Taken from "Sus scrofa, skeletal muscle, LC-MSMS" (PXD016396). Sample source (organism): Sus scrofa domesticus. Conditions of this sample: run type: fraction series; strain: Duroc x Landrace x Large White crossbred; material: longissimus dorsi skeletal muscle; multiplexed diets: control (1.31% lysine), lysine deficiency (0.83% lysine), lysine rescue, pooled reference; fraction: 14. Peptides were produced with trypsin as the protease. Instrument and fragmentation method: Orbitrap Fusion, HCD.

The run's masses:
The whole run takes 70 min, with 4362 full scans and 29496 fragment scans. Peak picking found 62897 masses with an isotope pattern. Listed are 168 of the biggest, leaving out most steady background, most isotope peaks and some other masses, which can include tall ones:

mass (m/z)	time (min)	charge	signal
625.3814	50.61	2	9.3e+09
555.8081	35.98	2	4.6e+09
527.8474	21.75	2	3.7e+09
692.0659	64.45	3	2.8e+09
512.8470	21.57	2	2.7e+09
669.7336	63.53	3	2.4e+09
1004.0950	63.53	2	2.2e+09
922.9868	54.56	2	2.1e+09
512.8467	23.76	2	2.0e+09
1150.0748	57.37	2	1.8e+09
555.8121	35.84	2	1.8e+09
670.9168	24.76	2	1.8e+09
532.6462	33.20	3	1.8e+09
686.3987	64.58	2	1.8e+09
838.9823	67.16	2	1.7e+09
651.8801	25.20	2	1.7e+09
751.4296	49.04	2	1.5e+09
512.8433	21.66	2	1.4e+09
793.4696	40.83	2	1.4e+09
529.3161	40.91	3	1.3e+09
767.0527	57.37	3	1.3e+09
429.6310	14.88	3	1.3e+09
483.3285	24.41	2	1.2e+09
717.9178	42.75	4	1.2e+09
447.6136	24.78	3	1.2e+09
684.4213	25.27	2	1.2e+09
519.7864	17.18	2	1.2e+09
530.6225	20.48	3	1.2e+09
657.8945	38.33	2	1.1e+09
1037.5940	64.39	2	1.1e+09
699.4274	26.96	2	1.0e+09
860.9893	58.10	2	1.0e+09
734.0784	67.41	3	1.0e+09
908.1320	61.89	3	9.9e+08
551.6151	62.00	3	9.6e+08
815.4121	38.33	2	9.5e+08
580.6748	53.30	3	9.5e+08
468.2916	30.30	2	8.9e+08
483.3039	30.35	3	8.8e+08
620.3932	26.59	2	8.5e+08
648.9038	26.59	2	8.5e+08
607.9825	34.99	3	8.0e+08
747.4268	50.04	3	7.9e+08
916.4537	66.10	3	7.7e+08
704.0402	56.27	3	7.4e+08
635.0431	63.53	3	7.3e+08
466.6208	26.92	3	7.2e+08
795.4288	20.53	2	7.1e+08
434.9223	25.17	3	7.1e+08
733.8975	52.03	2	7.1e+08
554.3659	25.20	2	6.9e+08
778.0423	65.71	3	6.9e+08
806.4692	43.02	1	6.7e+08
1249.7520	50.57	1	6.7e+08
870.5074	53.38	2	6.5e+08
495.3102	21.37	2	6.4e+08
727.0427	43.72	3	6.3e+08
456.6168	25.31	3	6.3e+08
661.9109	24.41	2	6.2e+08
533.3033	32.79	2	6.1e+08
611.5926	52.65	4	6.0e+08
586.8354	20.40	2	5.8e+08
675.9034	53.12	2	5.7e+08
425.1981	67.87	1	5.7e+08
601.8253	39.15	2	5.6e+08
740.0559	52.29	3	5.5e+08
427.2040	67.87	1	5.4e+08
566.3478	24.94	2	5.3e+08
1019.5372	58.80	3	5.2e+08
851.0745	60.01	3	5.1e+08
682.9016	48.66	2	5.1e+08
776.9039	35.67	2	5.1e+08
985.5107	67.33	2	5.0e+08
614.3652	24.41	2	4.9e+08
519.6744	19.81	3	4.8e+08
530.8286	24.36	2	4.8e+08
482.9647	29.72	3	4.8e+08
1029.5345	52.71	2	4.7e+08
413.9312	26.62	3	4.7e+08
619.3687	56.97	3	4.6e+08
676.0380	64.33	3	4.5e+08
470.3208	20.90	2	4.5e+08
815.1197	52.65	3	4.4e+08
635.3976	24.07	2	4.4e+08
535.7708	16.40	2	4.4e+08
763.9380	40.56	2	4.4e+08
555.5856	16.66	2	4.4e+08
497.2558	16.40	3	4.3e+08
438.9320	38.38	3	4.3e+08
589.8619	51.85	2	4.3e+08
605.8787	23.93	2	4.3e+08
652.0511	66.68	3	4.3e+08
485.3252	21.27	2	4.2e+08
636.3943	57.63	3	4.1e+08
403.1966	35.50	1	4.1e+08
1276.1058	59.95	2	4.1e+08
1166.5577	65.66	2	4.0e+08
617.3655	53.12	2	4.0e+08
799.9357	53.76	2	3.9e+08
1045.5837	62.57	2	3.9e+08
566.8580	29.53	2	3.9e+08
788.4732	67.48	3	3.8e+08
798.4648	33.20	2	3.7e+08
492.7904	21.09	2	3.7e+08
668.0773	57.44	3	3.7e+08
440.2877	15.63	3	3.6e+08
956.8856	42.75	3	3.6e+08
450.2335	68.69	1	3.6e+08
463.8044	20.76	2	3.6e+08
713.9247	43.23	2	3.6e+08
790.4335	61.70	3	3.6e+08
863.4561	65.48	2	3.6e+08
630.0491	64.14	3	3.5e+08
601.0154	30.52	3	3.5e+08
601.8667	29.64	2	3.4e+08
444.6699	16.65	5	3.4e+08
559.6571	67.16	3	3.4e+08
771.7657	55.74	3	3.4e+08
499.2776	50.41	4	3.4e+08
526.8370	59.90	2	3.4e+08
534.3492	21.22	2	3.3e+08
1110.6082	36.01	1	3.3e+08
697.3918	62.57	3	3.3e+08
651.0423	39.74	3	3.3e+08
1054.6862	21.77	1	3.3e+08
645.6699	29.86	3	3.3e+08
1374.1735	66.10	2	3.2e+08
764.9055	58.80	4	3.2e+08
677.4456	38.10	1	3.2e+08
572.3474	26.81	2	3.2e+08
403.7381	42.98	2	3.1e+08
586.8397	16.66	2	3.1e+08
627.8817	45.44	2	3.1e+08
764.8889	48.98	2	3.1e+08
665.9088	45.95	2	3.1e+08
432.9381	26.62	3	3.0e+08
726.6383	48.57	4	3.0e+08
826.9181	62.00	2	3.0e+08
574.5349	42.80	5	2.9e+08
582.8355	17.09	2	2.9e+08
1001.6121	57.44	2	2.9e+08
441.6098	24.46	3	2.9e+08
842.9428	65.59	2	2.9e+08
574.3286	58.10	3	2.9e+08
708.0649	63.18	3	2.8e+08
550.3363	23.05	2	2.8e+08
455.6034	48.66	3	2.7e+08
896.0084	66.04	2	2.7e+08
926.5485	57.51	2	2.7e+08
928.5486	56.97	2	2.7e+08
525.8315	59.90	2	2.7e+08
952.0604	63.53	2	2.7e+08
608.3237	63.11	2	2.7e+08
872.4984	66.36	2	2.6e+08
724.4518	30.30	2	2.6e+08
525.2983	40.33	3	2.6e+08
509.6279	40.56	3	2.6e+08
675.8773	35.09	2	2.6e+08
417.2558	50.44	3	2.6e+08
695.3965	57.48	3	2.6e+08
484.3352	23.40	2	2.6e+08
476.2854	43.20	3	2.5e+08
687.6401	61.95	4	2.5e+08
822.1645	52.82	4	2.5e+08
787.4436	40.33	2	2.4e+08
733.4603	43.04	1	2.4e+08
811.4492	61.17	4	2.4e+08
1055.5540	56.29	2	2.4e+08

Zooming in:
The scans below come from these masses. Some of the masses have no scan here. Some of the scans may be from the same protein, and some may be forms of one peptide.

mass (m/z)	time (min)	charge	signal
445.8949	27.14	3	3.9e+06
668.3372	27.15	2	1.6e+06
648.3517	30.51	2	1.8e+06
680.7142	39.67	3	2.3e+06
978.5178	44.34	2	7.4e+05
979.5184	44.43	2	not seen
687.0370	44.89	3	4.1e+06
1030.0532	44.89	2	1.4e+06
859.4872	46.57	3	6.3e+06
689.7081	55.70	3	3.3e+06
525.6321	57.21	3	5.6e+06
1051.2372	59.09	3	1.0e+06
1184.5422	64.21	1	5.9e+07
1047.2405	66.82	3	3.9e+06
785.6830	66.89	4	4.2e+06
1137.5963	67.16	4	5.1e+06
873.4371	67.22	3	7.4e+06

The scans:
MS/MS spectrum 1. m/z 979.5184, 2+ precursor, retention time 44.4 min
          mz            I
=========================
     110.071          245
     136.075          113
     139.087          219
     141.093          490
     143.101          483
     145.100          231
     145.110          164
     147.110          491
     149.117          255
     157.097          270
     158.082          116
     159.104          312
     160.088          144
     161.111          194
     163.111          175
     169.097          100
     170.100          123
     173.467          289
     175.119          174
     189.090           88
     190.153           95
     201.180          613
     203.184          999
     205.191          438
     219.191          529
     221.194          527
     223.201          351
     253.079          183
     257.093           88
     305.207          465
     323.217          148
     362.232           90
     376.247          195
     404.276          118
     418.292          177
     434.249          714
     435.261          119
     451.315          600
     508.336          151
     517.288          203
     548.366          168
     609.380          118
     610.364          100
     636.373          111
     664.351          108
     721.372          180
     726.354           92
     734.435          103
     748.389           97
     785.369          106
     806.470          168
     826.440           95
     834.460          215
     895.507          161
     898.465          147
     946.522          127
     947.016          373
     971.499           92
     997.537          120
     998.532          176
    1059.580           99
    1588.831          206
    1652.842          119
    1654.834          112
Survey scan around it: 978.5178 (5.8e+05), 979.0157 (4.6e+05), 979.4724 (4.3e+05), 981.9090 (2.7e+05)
Sequences that fit:
- [iTRAQ8plex]-EM[Oxidation]FGLYGQTTGK[iTRAQ8plex] with an M+2 precursor	0.85
Ion assignments: 451.32 is y1+, 508.34 is y2+, 609.38 is y3+, 895.51 is y6+, 434.25 is b1+, 785.37 is b4+, 898.47 is b5+, 517.29 is b2-CH4SO+, 664.35 is b3-CH4SO+, 721.37 is b4-CH4SO+, 834.46 is b5-CH4SO+, 136.08 is imm(Y), 305.21 is tag ion

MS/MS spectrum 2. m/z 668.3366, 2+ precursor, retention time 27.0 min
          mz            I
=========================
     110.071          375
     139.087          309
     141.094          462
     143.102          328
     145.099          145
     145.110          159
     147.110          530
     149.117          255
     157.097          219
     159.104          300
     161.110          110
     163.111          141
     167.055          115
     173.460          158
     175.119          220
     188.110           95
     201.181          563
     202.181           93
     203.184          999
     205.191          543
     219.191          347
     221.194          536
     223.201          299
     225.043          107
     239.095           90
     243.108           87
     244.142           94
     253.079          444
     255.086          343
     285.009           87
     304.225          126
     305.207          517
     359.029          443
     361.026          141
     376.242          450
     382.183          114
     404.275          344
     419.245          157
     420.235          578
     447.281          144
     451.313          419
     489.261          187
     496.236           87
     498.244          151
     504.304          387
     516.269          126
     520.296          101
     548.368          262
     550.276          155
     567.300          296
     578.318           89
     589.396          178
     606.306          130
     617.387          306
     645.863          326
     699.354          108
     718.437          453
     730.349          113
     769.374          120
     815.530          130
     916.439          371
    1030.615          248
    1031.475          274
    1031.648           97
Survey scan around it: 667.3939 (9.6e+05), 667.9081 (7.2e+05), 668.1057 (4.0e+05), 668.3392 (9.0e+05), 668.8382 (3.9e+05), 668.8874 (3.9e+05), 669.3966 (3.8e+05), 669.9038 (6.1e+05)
Sequences that fit:
- [iTRAQ8plex]-DWYPAHSR	0.95
Ion assignments: 175.12 is y1+, 567.30 is y5+, 730.35 is y6+, 916.44 is y7+, 420.24 is b1+, 606.31 is b2+, 769.37 is b3+, 244.14 is y2-H2O+, 382.18 is y3-NH3+, 550.28 is y5-NH3+, 578.32 is a2+, 110.07 is imm(H)

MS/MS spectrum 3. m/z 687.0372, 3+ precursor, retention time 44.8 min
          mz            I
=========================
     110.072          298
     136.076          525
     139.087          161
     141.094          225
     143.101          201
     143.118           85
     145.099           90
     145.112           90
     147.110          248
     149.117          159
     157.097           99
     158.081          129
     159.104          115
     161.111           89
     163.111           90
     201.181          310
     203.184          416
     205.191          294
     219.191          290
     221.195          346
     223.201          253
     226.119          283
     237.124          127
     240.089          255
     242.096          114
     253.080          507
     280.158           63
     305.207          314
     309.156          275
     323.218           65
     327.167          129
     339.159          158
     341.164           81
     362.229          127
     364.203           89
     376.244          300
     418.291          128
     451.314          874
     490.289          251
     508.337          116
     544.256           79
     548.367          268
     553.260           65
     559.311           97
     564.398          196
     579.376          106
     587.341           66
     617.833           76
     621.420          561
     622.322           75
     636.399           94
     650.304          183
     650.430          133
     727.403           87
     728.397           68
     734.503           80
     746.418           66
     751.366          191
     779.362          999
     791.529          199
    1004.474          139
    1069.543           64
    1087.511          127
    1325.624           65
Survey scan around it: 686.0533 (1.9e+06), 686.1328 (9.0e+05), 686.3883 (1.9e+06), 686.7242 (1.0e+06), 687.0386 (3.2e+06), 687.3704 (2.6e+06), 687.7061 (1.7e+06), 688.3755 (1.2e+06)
Sequences that fit:
- [iTRAQ8plex]-ANC[Carbamidomethyl]EPQTYGIGLK[iTRAQ8plex]	0.99
Ion assignments: 451.31 is y1+, 564.40 is y2+, 621.42 is y3+, 734.50 is y4+, 791.53 is y5+, 376.24 is b1+, 490.29 is b2+, 779.36 is b4+, 1004.47 is b6+, 1087.51 is b7-H2O+, 622.32 is a3+, 751.37 is a4+, 136.08 is imm(Y)

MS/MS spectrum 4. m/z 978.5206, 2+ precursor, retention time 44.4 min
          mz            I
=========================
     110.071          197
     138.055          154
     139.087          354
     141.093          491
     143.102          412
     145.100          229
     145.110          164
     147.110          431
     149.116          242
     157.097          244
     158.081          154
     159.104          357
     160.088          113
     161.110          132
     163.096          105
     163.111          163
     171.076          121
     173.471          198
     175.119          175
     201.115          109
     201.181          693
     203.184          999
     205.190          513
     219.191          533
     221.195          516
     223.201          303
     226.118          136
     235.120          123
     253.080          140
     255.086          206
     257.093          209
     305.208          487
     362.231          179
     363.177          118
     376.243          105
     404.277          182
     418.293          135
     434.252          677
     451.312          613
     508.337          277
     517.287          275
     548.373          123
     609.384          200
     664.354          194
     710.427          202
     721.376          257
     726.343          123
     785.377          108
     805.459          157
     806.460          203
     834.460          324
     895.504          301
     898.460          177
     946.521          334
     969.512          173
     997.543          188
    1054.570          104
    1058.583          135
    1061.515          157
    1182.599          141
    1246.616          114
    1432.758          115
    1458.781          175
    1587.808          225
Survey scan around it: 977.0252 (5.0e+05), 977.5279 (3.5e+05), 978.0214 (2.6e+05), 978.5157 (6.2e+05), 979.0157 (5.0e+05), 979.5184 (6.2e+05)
Sequences that fit:
- [iTRAQ8plex]-EM[Oxidation]FGLYGQTTGK[iTRAQ8plex]	0.99
Ion assignments: 451.31 is y1+, 508.34 is y2+, 609.38 is y3+, 710.43 is y4+, 895.50 is y6+, 1058.58 is y7+, 434.25 is b1+, 785.38 is b4+, 898.46 is b5+, 1061.52 is b6+, 1246.62 is b8+, 1458.78 is y11-CH4SO+, 517.29 is b2-CH4SO+, 664.35 is b3-CH4SO+, 721.38 is b4-CH4SO+, 834.46 is b5-CH4SO+, 1182.60 is b8-CH4SO+, 946.52 is parent-CH4SO++, 969.51 is parent-H2O++

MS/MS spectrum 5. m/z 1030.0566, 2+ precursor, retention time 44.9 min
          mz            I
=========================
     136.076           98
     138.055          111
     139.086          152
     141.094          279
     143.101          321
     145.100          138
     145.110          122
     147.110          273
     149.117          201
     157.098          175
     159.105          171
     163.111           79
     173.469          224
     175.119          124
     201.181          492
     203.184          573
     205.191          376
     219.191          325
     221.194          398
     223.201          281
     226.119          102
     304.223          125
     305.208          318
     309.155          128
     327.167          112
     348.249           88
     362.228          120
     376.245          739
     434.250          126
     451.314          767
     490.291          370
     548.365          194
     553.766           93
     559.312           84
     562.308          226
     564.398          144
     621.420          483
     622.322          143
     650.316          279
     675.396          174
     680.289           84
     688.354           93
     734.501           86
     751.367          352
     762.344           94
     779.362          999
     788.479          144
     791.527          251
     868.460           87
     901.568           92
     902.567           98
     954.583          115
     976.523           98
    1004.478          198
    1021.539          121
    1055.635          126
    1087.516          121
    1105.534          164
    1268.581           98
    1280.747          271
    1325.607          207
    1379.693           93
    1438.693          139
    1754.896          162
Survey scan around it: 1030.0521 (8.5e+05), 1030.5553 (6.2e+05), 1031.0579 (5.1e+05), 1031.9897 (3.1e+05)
Same neutral mass as scan 3, in a different charge state and at about the same time. Recurring here: scan 3's b2+, b4+, b6+, y1+, y2+, y3+, y4+ and y5+.
Sequences that fit:
- [iTRAQ8plex]-ANC[Carbamidomethyl]EPQTYGIGLK[iTRAQ8plex]	0.99
Ion assignments: 451.31 is y1+, 564.40 is y2+, 621.42 is y3+, 734.50 is y4+, 791.53 is y5+, 954.58 is y6+, 1055.64 is y7+, 1280.75 is y9+, 376.25 is b1+, 490.29 is b2+, 650.32 is b3+, 779.36 is b4+, 1004.48 is b6+, 1105.53 is b7+, 1268.58 is b8+, 1325.61 is b9+, 1438.69 is b10+, 762.34 is b4-NH3+, 1087.52 is b7-H2O+, 348.25 is a1+, 622.32 is a3+, 751.37 is a4+, 1021.54 is parent-NH3++, 226.12 is internal PQ, 309.16 is internal PQT-H2O, 327.17 is internal PQT, 136.08 is imm(Y), 305.21 is tag ion

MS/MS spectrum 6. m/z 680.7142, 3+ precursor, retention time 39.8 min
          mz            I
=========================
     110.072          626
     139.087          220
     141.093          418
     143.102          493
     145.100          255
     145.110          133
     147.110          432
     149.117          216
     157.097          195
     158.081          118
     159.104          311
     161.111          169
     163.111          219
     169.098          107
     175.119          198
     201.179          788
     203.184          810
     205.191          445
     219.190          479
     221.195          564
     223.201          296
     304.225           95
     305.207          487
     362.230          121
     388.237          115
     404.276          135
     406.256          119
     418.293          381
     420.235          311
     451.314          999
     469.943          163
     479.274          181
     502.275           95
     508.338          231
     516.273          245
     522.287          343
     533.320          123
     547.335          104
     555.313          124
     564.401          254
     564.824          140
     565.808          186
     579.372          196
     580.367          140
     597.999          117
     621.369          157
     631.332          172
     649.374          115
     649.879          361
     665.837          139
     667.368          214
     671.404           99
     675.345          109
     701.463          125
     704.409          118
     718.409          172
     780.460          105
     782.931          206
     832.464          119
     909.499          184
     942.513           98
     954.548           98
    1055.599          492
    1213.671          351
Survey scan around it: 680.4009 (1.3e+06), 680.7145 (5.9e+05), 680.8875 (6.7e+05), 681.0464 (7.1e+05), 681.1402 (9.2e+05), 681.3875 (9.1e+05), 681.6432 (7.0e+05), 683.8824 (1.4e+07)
Sequences that fit:
- [iTRAQ8plex]-RPGEEGTVMSLAGK[iTRAQ8plex]	0.70
Ion assignments: 451.31 is y1+, 508.34 is y2+, 579.37 is y3+, 516.27 is b7++, 565.81 is b8++, 631.33 is b9++, 665.84 is b10-H2O++

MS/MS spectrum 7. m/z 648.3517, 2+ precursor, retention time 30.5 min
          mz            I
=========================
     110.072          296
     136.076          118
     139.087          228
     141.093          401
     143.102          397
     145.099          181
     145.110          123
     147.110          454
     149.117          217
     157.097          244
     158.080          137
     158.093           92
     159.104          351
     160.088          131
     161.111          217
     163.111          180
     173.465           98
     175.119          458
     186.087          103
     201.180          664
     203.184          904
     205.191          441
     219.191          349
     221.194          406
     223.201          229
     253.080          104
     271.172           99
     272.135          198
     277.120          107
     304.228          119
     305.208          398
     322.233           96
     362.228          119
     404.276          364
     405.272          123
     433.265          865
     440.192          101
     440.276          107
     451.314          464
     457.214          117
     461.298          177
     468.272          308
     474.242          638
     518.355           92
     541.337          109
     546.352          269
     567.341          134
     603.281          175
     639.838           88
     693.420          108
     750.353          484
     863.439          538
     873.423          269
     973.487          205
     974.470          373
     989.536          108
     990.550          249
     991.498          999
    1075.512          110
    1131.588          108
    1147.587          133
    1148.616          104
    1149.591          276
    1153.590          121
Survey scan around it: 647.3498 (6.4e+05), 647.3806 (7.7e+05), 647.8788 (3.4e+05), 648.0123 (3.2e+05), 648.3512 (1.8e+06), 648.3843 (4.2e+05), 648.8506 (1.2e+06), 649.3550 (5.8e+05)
Sequences that fit:
- [iTRAQ8plex]-QIFEGQNR	0.99
Ion assignments: 175.12 is y1+, 474.24 is y4+, 603.28 is y5+, 750.35 is y6+, 863.44 is y7+, 433.27 is b1+, 546.35 is b2+, 693.42 is b3+, 158.09 is y1-NH3+, 272.14 is y2-NH3+, 457.21 is y4-NH3+, 989.54 is b6-H2O+, 405.27 is a1+, 518.36 is a2+, 639.84 is parent-NH3++

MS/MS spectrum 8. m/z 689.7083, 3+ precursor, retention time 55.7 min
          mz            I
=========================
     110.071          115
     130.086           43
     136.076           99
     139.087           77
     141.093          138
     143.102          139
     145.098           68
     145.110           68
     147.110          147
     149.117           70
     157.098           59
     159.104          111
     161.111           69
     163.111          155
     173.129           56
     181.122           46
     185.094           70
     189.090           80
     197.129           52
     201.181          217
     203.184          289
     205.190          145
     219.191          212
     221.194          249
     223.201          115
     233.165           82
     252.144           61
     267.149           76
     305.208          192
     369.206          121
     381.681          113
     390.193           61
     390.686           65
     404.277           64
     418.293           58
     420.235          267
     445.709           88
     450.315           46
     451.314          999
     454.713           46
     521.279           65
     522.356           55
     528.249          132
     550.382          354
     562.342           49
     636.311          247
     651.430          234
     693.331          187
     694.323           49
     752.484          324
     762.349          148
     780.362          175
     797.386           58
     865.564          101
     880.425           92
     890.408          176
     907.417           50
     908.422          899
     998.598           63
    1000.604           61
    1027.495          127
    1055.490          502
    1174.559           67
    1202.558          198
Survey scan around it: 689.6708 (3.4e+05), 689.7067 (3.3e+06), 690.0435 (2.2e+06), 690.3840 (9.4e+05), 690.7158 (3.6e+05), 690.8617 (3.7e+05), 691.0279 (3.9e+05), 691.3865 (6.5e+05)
Sequences that fit:
- [iTRAQ8plex]-DTN[Deamidated]GSQFFITTVK[iTRAQ8plex]	0.99
Ion assignments: 451.31 is y1+, 550.38 is y2+, 651.43 is y3+, 752.48 is y4+, 865.56 is y5+, 420.24 is b1+, 521.28 is b2+, 636.31 is b3+, 693.33 is b4+, 780.36 is b5+, 908.42 is b6+, 1055.49 is b7+, 1202.56 is b8+, 762.35 is b5-H2O+, 890.41 is b6-H2O+, 880.43 is a6+, 1027.50 is a7+, 1174.56 is a8+

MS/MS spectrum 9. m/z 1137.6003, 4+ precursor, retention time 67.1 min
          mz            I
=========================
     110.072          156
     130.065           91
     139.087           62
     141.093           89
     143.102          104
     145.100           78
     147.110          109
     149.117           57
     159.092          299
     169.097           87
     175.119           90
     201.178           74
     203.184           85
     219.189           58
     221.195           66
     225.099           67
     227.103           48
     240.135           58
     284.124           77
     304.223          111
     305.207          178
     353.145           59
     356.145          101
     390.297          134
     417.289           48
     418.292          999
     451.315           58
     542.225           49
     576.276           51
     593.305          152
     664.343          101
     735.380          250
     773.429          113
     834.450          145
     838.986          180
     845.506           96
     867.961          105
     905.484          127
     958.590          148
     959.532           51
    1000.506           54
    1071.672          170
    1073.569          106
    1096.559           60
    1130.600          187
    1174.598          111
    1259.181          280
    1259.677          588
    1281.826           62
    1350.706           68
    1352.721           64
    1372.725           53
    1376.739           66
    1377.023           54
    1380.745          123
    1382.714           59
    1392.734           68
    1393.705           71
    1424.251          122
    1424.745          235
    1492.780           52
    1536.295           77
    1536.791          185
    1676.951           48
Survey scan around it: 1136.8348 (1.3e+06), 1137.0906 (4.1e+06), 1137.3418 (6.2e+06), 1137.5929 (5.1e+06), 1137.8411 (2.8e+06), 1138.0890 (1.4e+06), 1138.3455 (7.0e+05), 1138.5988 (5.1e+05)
Sequences that fit:
- [iTRAQ8plex]-LPEEWSQWLSHSGWPGYVRPLPPPAIEGPAAVAAPAYSR with an M+3 precursor	0.90
Ion assignments: 175.12 is y1+, 593.31 is y5+, 664.34 is y6+, 735.38 is y7+, 834.45 is y8+, 905.48 is y9+, 1073.57 is y11+, 1130.60 is y12+, 1372.73 is y14+, 867.96 is y18++, 1259.18 is y25++, 1380.75 is y27++, 1424.25 is y28++, 1492.78 is y29++, 1536.30 is y30++, 418.29 is b1+, 773.43 is b4+, 1174.60 is b7+, 576.28 is y5-NH3+, 390.30 is a1+, 169.10 is internal PA, 225.10 is internal SH, 227.10 is internal PE, 240.14 is internal PAA, 284.12 is internal EGP, 356.15 is internal PEE, 542.23 is internal PEEW, 110.07 is imm(H), 159.09 is imm(W), 1259.68 is y25++ iso1, 1424.75 is y28++ iso1, 1536.79 is y30++ iso1

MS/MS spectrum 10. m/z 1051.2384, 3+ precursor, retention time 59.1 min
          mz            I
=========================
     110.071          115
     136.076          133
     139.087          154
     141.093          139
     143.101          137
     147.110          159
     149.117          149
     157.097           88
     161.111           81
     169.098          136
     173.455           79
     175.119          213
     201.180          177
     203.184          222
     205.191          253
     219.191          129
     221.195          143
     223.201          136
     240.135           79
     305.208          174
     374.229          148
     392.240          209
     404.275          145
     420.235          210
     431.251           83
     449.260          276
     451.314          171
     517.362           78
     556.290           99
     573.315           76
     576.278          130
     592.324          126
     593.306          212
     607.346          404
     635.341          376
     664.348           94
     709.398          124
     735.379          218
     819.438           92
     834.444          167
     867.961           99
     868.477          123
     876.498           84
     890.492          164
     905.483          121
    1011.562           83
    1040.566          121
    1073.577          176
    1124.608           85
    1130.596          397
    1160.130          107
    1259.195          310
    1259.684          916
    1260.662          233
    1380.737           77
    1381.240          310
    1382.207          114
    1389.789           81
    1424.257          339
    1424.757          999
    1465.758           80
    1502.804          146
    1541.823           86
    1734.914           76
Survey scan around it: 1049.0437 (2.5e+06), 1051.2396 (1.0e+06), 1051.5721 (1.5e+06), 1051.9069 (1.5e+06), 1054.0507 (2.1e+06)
Sequences that fit:
- [iTRAQ8plex]-SGWPGYVRPLPPPAIEGPAAVAAPAYSR	0.99
Ion assignments: 175.12 is y1+, 593.31 is y5+, 664.35 is y6+, 735.38 is y7+, 834.44 is y8+, 905.48 is y9+, 1073.58 is y11+, 1130.60 is y12+, 819.44 is y17++, 1734.91 is y18+, 867.96 is y18++, 1259.20 is y25++, 1380.74 is y27++, 392.24 is b1+, 449.26 is b2+, 635.34 is b3+, 709.40 is b10++, 890.49 is b14++, 1011.56 is b16++, 576.28 is y5-NH3+, 431.25 is b2-H2O+, 607.35 is a3+, 240.14 is internal PAA, 573.32 is internal PGYVR, 136.08 is imm(Y)

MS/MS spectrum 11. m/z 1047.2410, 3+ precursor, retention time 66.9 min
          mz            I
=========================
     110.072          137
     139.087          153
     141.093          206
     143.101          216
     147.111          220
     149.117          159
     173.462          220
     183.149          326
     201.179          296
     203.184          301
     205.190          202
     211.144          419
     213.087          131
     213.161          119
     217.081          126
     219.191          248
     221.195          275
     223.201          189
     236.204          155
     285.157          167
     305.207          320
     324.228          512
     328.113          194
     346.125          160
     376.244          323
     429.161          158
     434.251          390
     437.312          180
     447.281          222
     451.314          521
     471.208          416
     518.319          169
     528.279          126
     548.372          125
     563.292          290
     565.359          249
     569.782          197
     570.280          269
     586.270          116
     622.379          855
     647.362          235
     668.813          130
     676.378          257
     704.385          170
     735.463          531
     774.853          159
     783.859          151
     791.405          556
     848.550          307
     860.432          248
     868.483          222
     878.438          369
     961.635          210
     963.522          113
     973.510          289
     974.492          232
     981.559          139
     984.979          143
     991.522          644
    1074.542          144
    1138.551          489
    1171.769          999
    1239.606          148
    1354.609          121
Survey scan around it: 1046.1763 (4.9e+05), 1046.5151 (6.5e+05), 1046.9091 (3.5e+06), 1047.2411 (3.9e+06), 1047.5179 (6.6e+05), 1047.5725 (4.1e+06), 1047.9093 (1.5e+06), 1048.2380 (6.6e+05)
Sequences that fit:
- [iTRAQ8plex]-EELDSLM[Oxidation]TDETVANVPILILGNK[iTRAQ8plex] with an M+1 precursor	0.95
Ion assignments: 451.31 is y1+, 565.36 is y2+, 622.38 is y3+, 735.46 is y4+, 848.55 is y5+, 961.64 is y6+, 1171.77 is y8+, 434.25 is b1+, 563.29 is b2+, 676.38 is b3+, 791.41 is b4+, 878.44 is b5+, 991.52 is b6+, 1138.55 is b7+, 1239.61 is b8+, 1354.61 is b9+, 860.43 is b5-H2O+, 973.51 is b6-H2O+, 963.52 is a6+, 183.15 is internal PI-CO, 211.14 is internal PI, 217.08 is internal TD, 285.16 is internal VAN, 324.23 is internal PIL, 328.11 is internal TDE-H2O, 346.13 is internal TDE, 437.31 is internal PILI

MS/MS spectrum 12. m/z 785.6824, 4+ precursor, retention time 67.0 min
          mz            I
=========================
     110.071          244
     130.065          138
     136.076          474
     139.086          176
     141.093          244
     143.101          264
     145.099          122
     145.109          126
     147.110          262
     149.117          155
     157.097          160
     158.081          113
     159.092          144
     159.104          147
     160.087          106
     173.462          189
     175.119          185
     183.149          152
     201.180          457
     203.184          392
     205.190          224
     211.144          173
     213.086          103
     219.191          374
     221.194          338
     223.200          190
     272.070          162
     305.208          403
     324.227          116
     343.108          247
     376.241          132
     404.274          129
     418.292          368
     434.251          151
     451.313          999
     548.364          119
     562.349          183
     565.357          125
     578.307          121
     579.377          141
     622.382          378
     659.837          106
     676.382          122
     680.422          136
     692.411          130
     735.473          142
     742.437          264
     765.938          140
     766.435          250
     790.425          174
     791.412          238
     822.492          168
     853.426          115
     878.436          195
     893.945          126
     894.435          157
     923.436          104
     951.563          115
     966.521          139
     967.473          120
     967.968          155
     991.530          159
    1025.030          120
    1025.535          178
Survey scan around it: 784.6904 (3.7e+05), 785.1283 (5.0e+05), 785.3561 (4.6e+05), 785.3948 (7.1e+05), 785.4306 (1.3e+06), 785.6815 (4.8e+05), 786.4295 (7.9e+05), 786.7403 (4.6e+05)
Sequences that fit:
- [iTRAQ8plex]-EELDSLM[Oxidation]TDETVANVPILILGNK[iTRAQ8plex] with an M+1 precursor	0.65
- [iTRAQ8plex]-EELDSLMTDETVANVP[Oxidation]ILILGNK[iTRAQ8plex] with an M+1 precursor	0.20
These differ only in where the modification sits.
Ion assignments for the first candidate: 451.31 is y1+, 565.36 is y2+, 622.38 is y3+, 735.47 is y4+, 434.25 is b1+, 676.38 is b3+, 791.41 is b4+, 878.44 is b5+, 991.53 is b6+

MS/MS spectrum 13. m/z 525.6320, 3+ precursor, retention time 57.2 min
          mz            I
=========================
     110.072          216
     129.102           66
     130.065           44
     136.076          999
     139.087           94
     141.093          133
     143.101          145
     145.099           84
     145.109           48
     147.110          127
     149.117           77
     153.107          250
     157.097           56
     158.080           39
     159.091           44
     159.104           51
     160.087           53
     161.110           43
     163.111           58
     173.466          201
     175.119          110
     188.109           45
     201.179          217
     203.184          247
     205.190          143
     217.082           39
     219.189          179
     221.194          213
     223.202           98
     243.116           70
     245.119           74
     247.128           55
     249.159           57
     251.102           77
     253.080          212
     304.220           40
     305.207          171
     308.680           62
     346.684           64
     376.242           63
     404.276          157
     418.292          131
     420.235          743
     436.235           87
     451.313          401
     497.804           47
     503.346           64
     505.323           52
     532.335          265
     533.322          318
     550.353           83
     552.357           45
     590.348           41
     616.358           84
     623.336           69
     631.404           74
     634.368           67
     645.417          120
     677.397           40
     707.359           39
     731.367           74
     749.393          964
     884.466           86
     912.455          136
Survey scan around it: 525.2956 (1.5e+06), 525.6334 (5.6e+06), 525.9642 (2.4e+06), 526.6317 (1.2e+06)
Sequences that fit: no confident match

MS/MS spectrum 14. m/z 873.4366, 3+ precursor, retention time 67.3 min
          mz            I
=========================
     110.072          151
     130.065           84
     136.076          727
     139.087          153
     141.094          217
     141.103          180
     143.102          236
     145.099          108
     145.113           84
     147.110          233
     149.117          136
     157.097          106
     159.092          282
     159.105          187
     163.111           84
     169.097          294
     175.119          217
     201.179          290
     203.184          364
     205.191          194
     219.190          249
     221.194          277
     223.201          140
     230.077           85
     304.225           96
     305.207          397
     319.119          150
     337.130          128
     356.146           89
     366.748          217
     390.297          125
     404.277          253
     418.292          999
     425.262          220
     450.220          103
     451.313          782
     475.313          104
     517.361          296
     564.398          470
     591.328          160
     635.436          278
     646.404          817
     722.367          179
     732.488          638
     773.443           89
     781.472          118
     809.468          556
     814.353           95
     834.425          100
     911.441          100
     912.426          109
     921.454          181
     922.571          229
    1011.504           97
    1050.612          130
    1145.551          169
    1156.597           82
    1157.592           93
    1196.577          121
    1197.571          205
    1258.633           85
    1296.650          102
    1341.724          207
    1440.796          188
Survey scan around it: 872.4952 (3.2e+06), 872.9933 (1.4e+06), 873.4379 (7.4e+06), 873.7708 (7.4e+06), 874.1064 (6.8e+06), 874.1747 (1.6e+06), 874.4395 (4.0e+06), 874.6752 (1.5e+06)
Sequences that fit:
- [iTRAQ8plex]-LPEEWSQWLSHSGWPGYVR	0.90
Ion assignments: 175.12 is y1+, 591.33 is y5+, 834.43 is y7+, 921.45 is y8+, 1145.55 is y10+, 1258.63 is y11+, 418.29 is b1+, 773.44 is b4+, 1156.60 is b7-H2O+, 1157.59 is b7-NH3+, 390.30 is a1+, 356.15 is internal PEE, 110.07 is imm(H), 136.08 is imm(Y), 159.09 is imm(W)

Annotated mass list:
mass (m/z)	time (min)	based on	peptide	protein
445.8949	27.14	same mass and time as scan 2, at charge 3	[iTRAQ8plex]-DWYPAHSR	HSPB1
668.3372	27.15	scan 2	[iTRAQ8plex]-DWYPAHSR	HSPB1
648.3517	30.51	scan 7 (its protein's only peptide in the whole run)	[iTRAQ8plex]-QIFEGQNR	LMAN1 (rests on one peptide)
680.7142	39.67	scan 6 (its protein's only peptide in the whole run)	[iTRAQ8plex]-RPGEEGTVMSLAGK[iTRAQ8plex] (uncertain)	TOMM40, if the peptide is right (rests on one peptide)
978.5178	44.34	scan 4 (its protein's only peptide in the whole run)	[iTRAQ8plex]-EM[Oxidation]FGLYGQTTGK[iTRAQ8plex]	SAR1B (rests on one peptide)
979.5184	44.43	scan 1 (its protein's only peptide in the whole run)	[iTRAQ8plex]-EM[Oxidation]FGLYGQTTGK[iTRAQ8plex] with an M+2 precursor	SAR1B (rests on one peptide)
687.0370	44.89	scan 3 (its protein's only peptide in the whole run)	[iTRAQ8plex]-ANC[Carbamidomethyl]EPQTYGIGLK[iTRAQ8plex]	Electron transfer flavoprotein-ubiquinone oxidoreductase (A0A8D0UE57) (rests on one peptide)
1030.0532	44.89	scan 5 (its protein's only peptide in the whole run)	[iTRAQ8plex]-ANC[Carbamidomethyl]EPQTYGIGLK[iTRAQ8plex]	Electron transfer flavoprotein-ubiquinone oxidoreductase (A0A8D0UE57) (rests on one peptide)
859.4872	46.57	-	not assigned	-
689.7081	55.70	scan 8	[iTRAQ8plex]-DTN[Deamidated]GSQFFITTVK[iTRAQ8plex]	PPIB
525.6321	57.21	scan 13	not assigned	-
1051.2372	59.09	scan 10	[iTRAQ8plex]-SGWPGYVRPLPPPAIEGPAAVAAPAYSR	HSPB1
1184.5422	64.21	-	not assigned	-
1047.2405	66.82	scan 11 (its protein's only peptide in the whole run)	[iTRAQ8plex]-EELDSLM[Oxidation]TDETVANVPILILGNK[iTRAQ8plex] with an M+1 precursor	SAR1B (rests on one peptide)
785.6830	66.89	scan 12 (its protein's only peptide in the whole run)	[iTRAQ8plex]-EELDSLM[Oxidation]TDETVANVPILILGNK[iTRAQ8plex] with an M+1 precursor (site uncertain)	SAR1B (rests on one peptide)
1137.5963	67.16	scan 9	[iTRAQ8plex]-LPEEWSQWLSHSGWPGYVRPLPPPAIEGPAAVAAPAYSR with an M+3 precursor	HSPB1
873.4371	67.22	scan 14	[iTRAQ8plex]-LPEEWSQWLSHSGWPGYVR	HSPB1

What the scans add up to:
- Scans 1, 4, 11 and 12: 2 peptides of Small COPII coat GTPase SAR1B (SAR1B, Q5PYH3). These scans cover residues 113-135 and 149-160 of its 198 residues.
- Scans 2, 9, 10 and 14: 4 peptides of Heat shock protein beta-1 (HSPB1, Q5S1U1). These scans cover residues 21-28 and 39-77 of its 207 residues.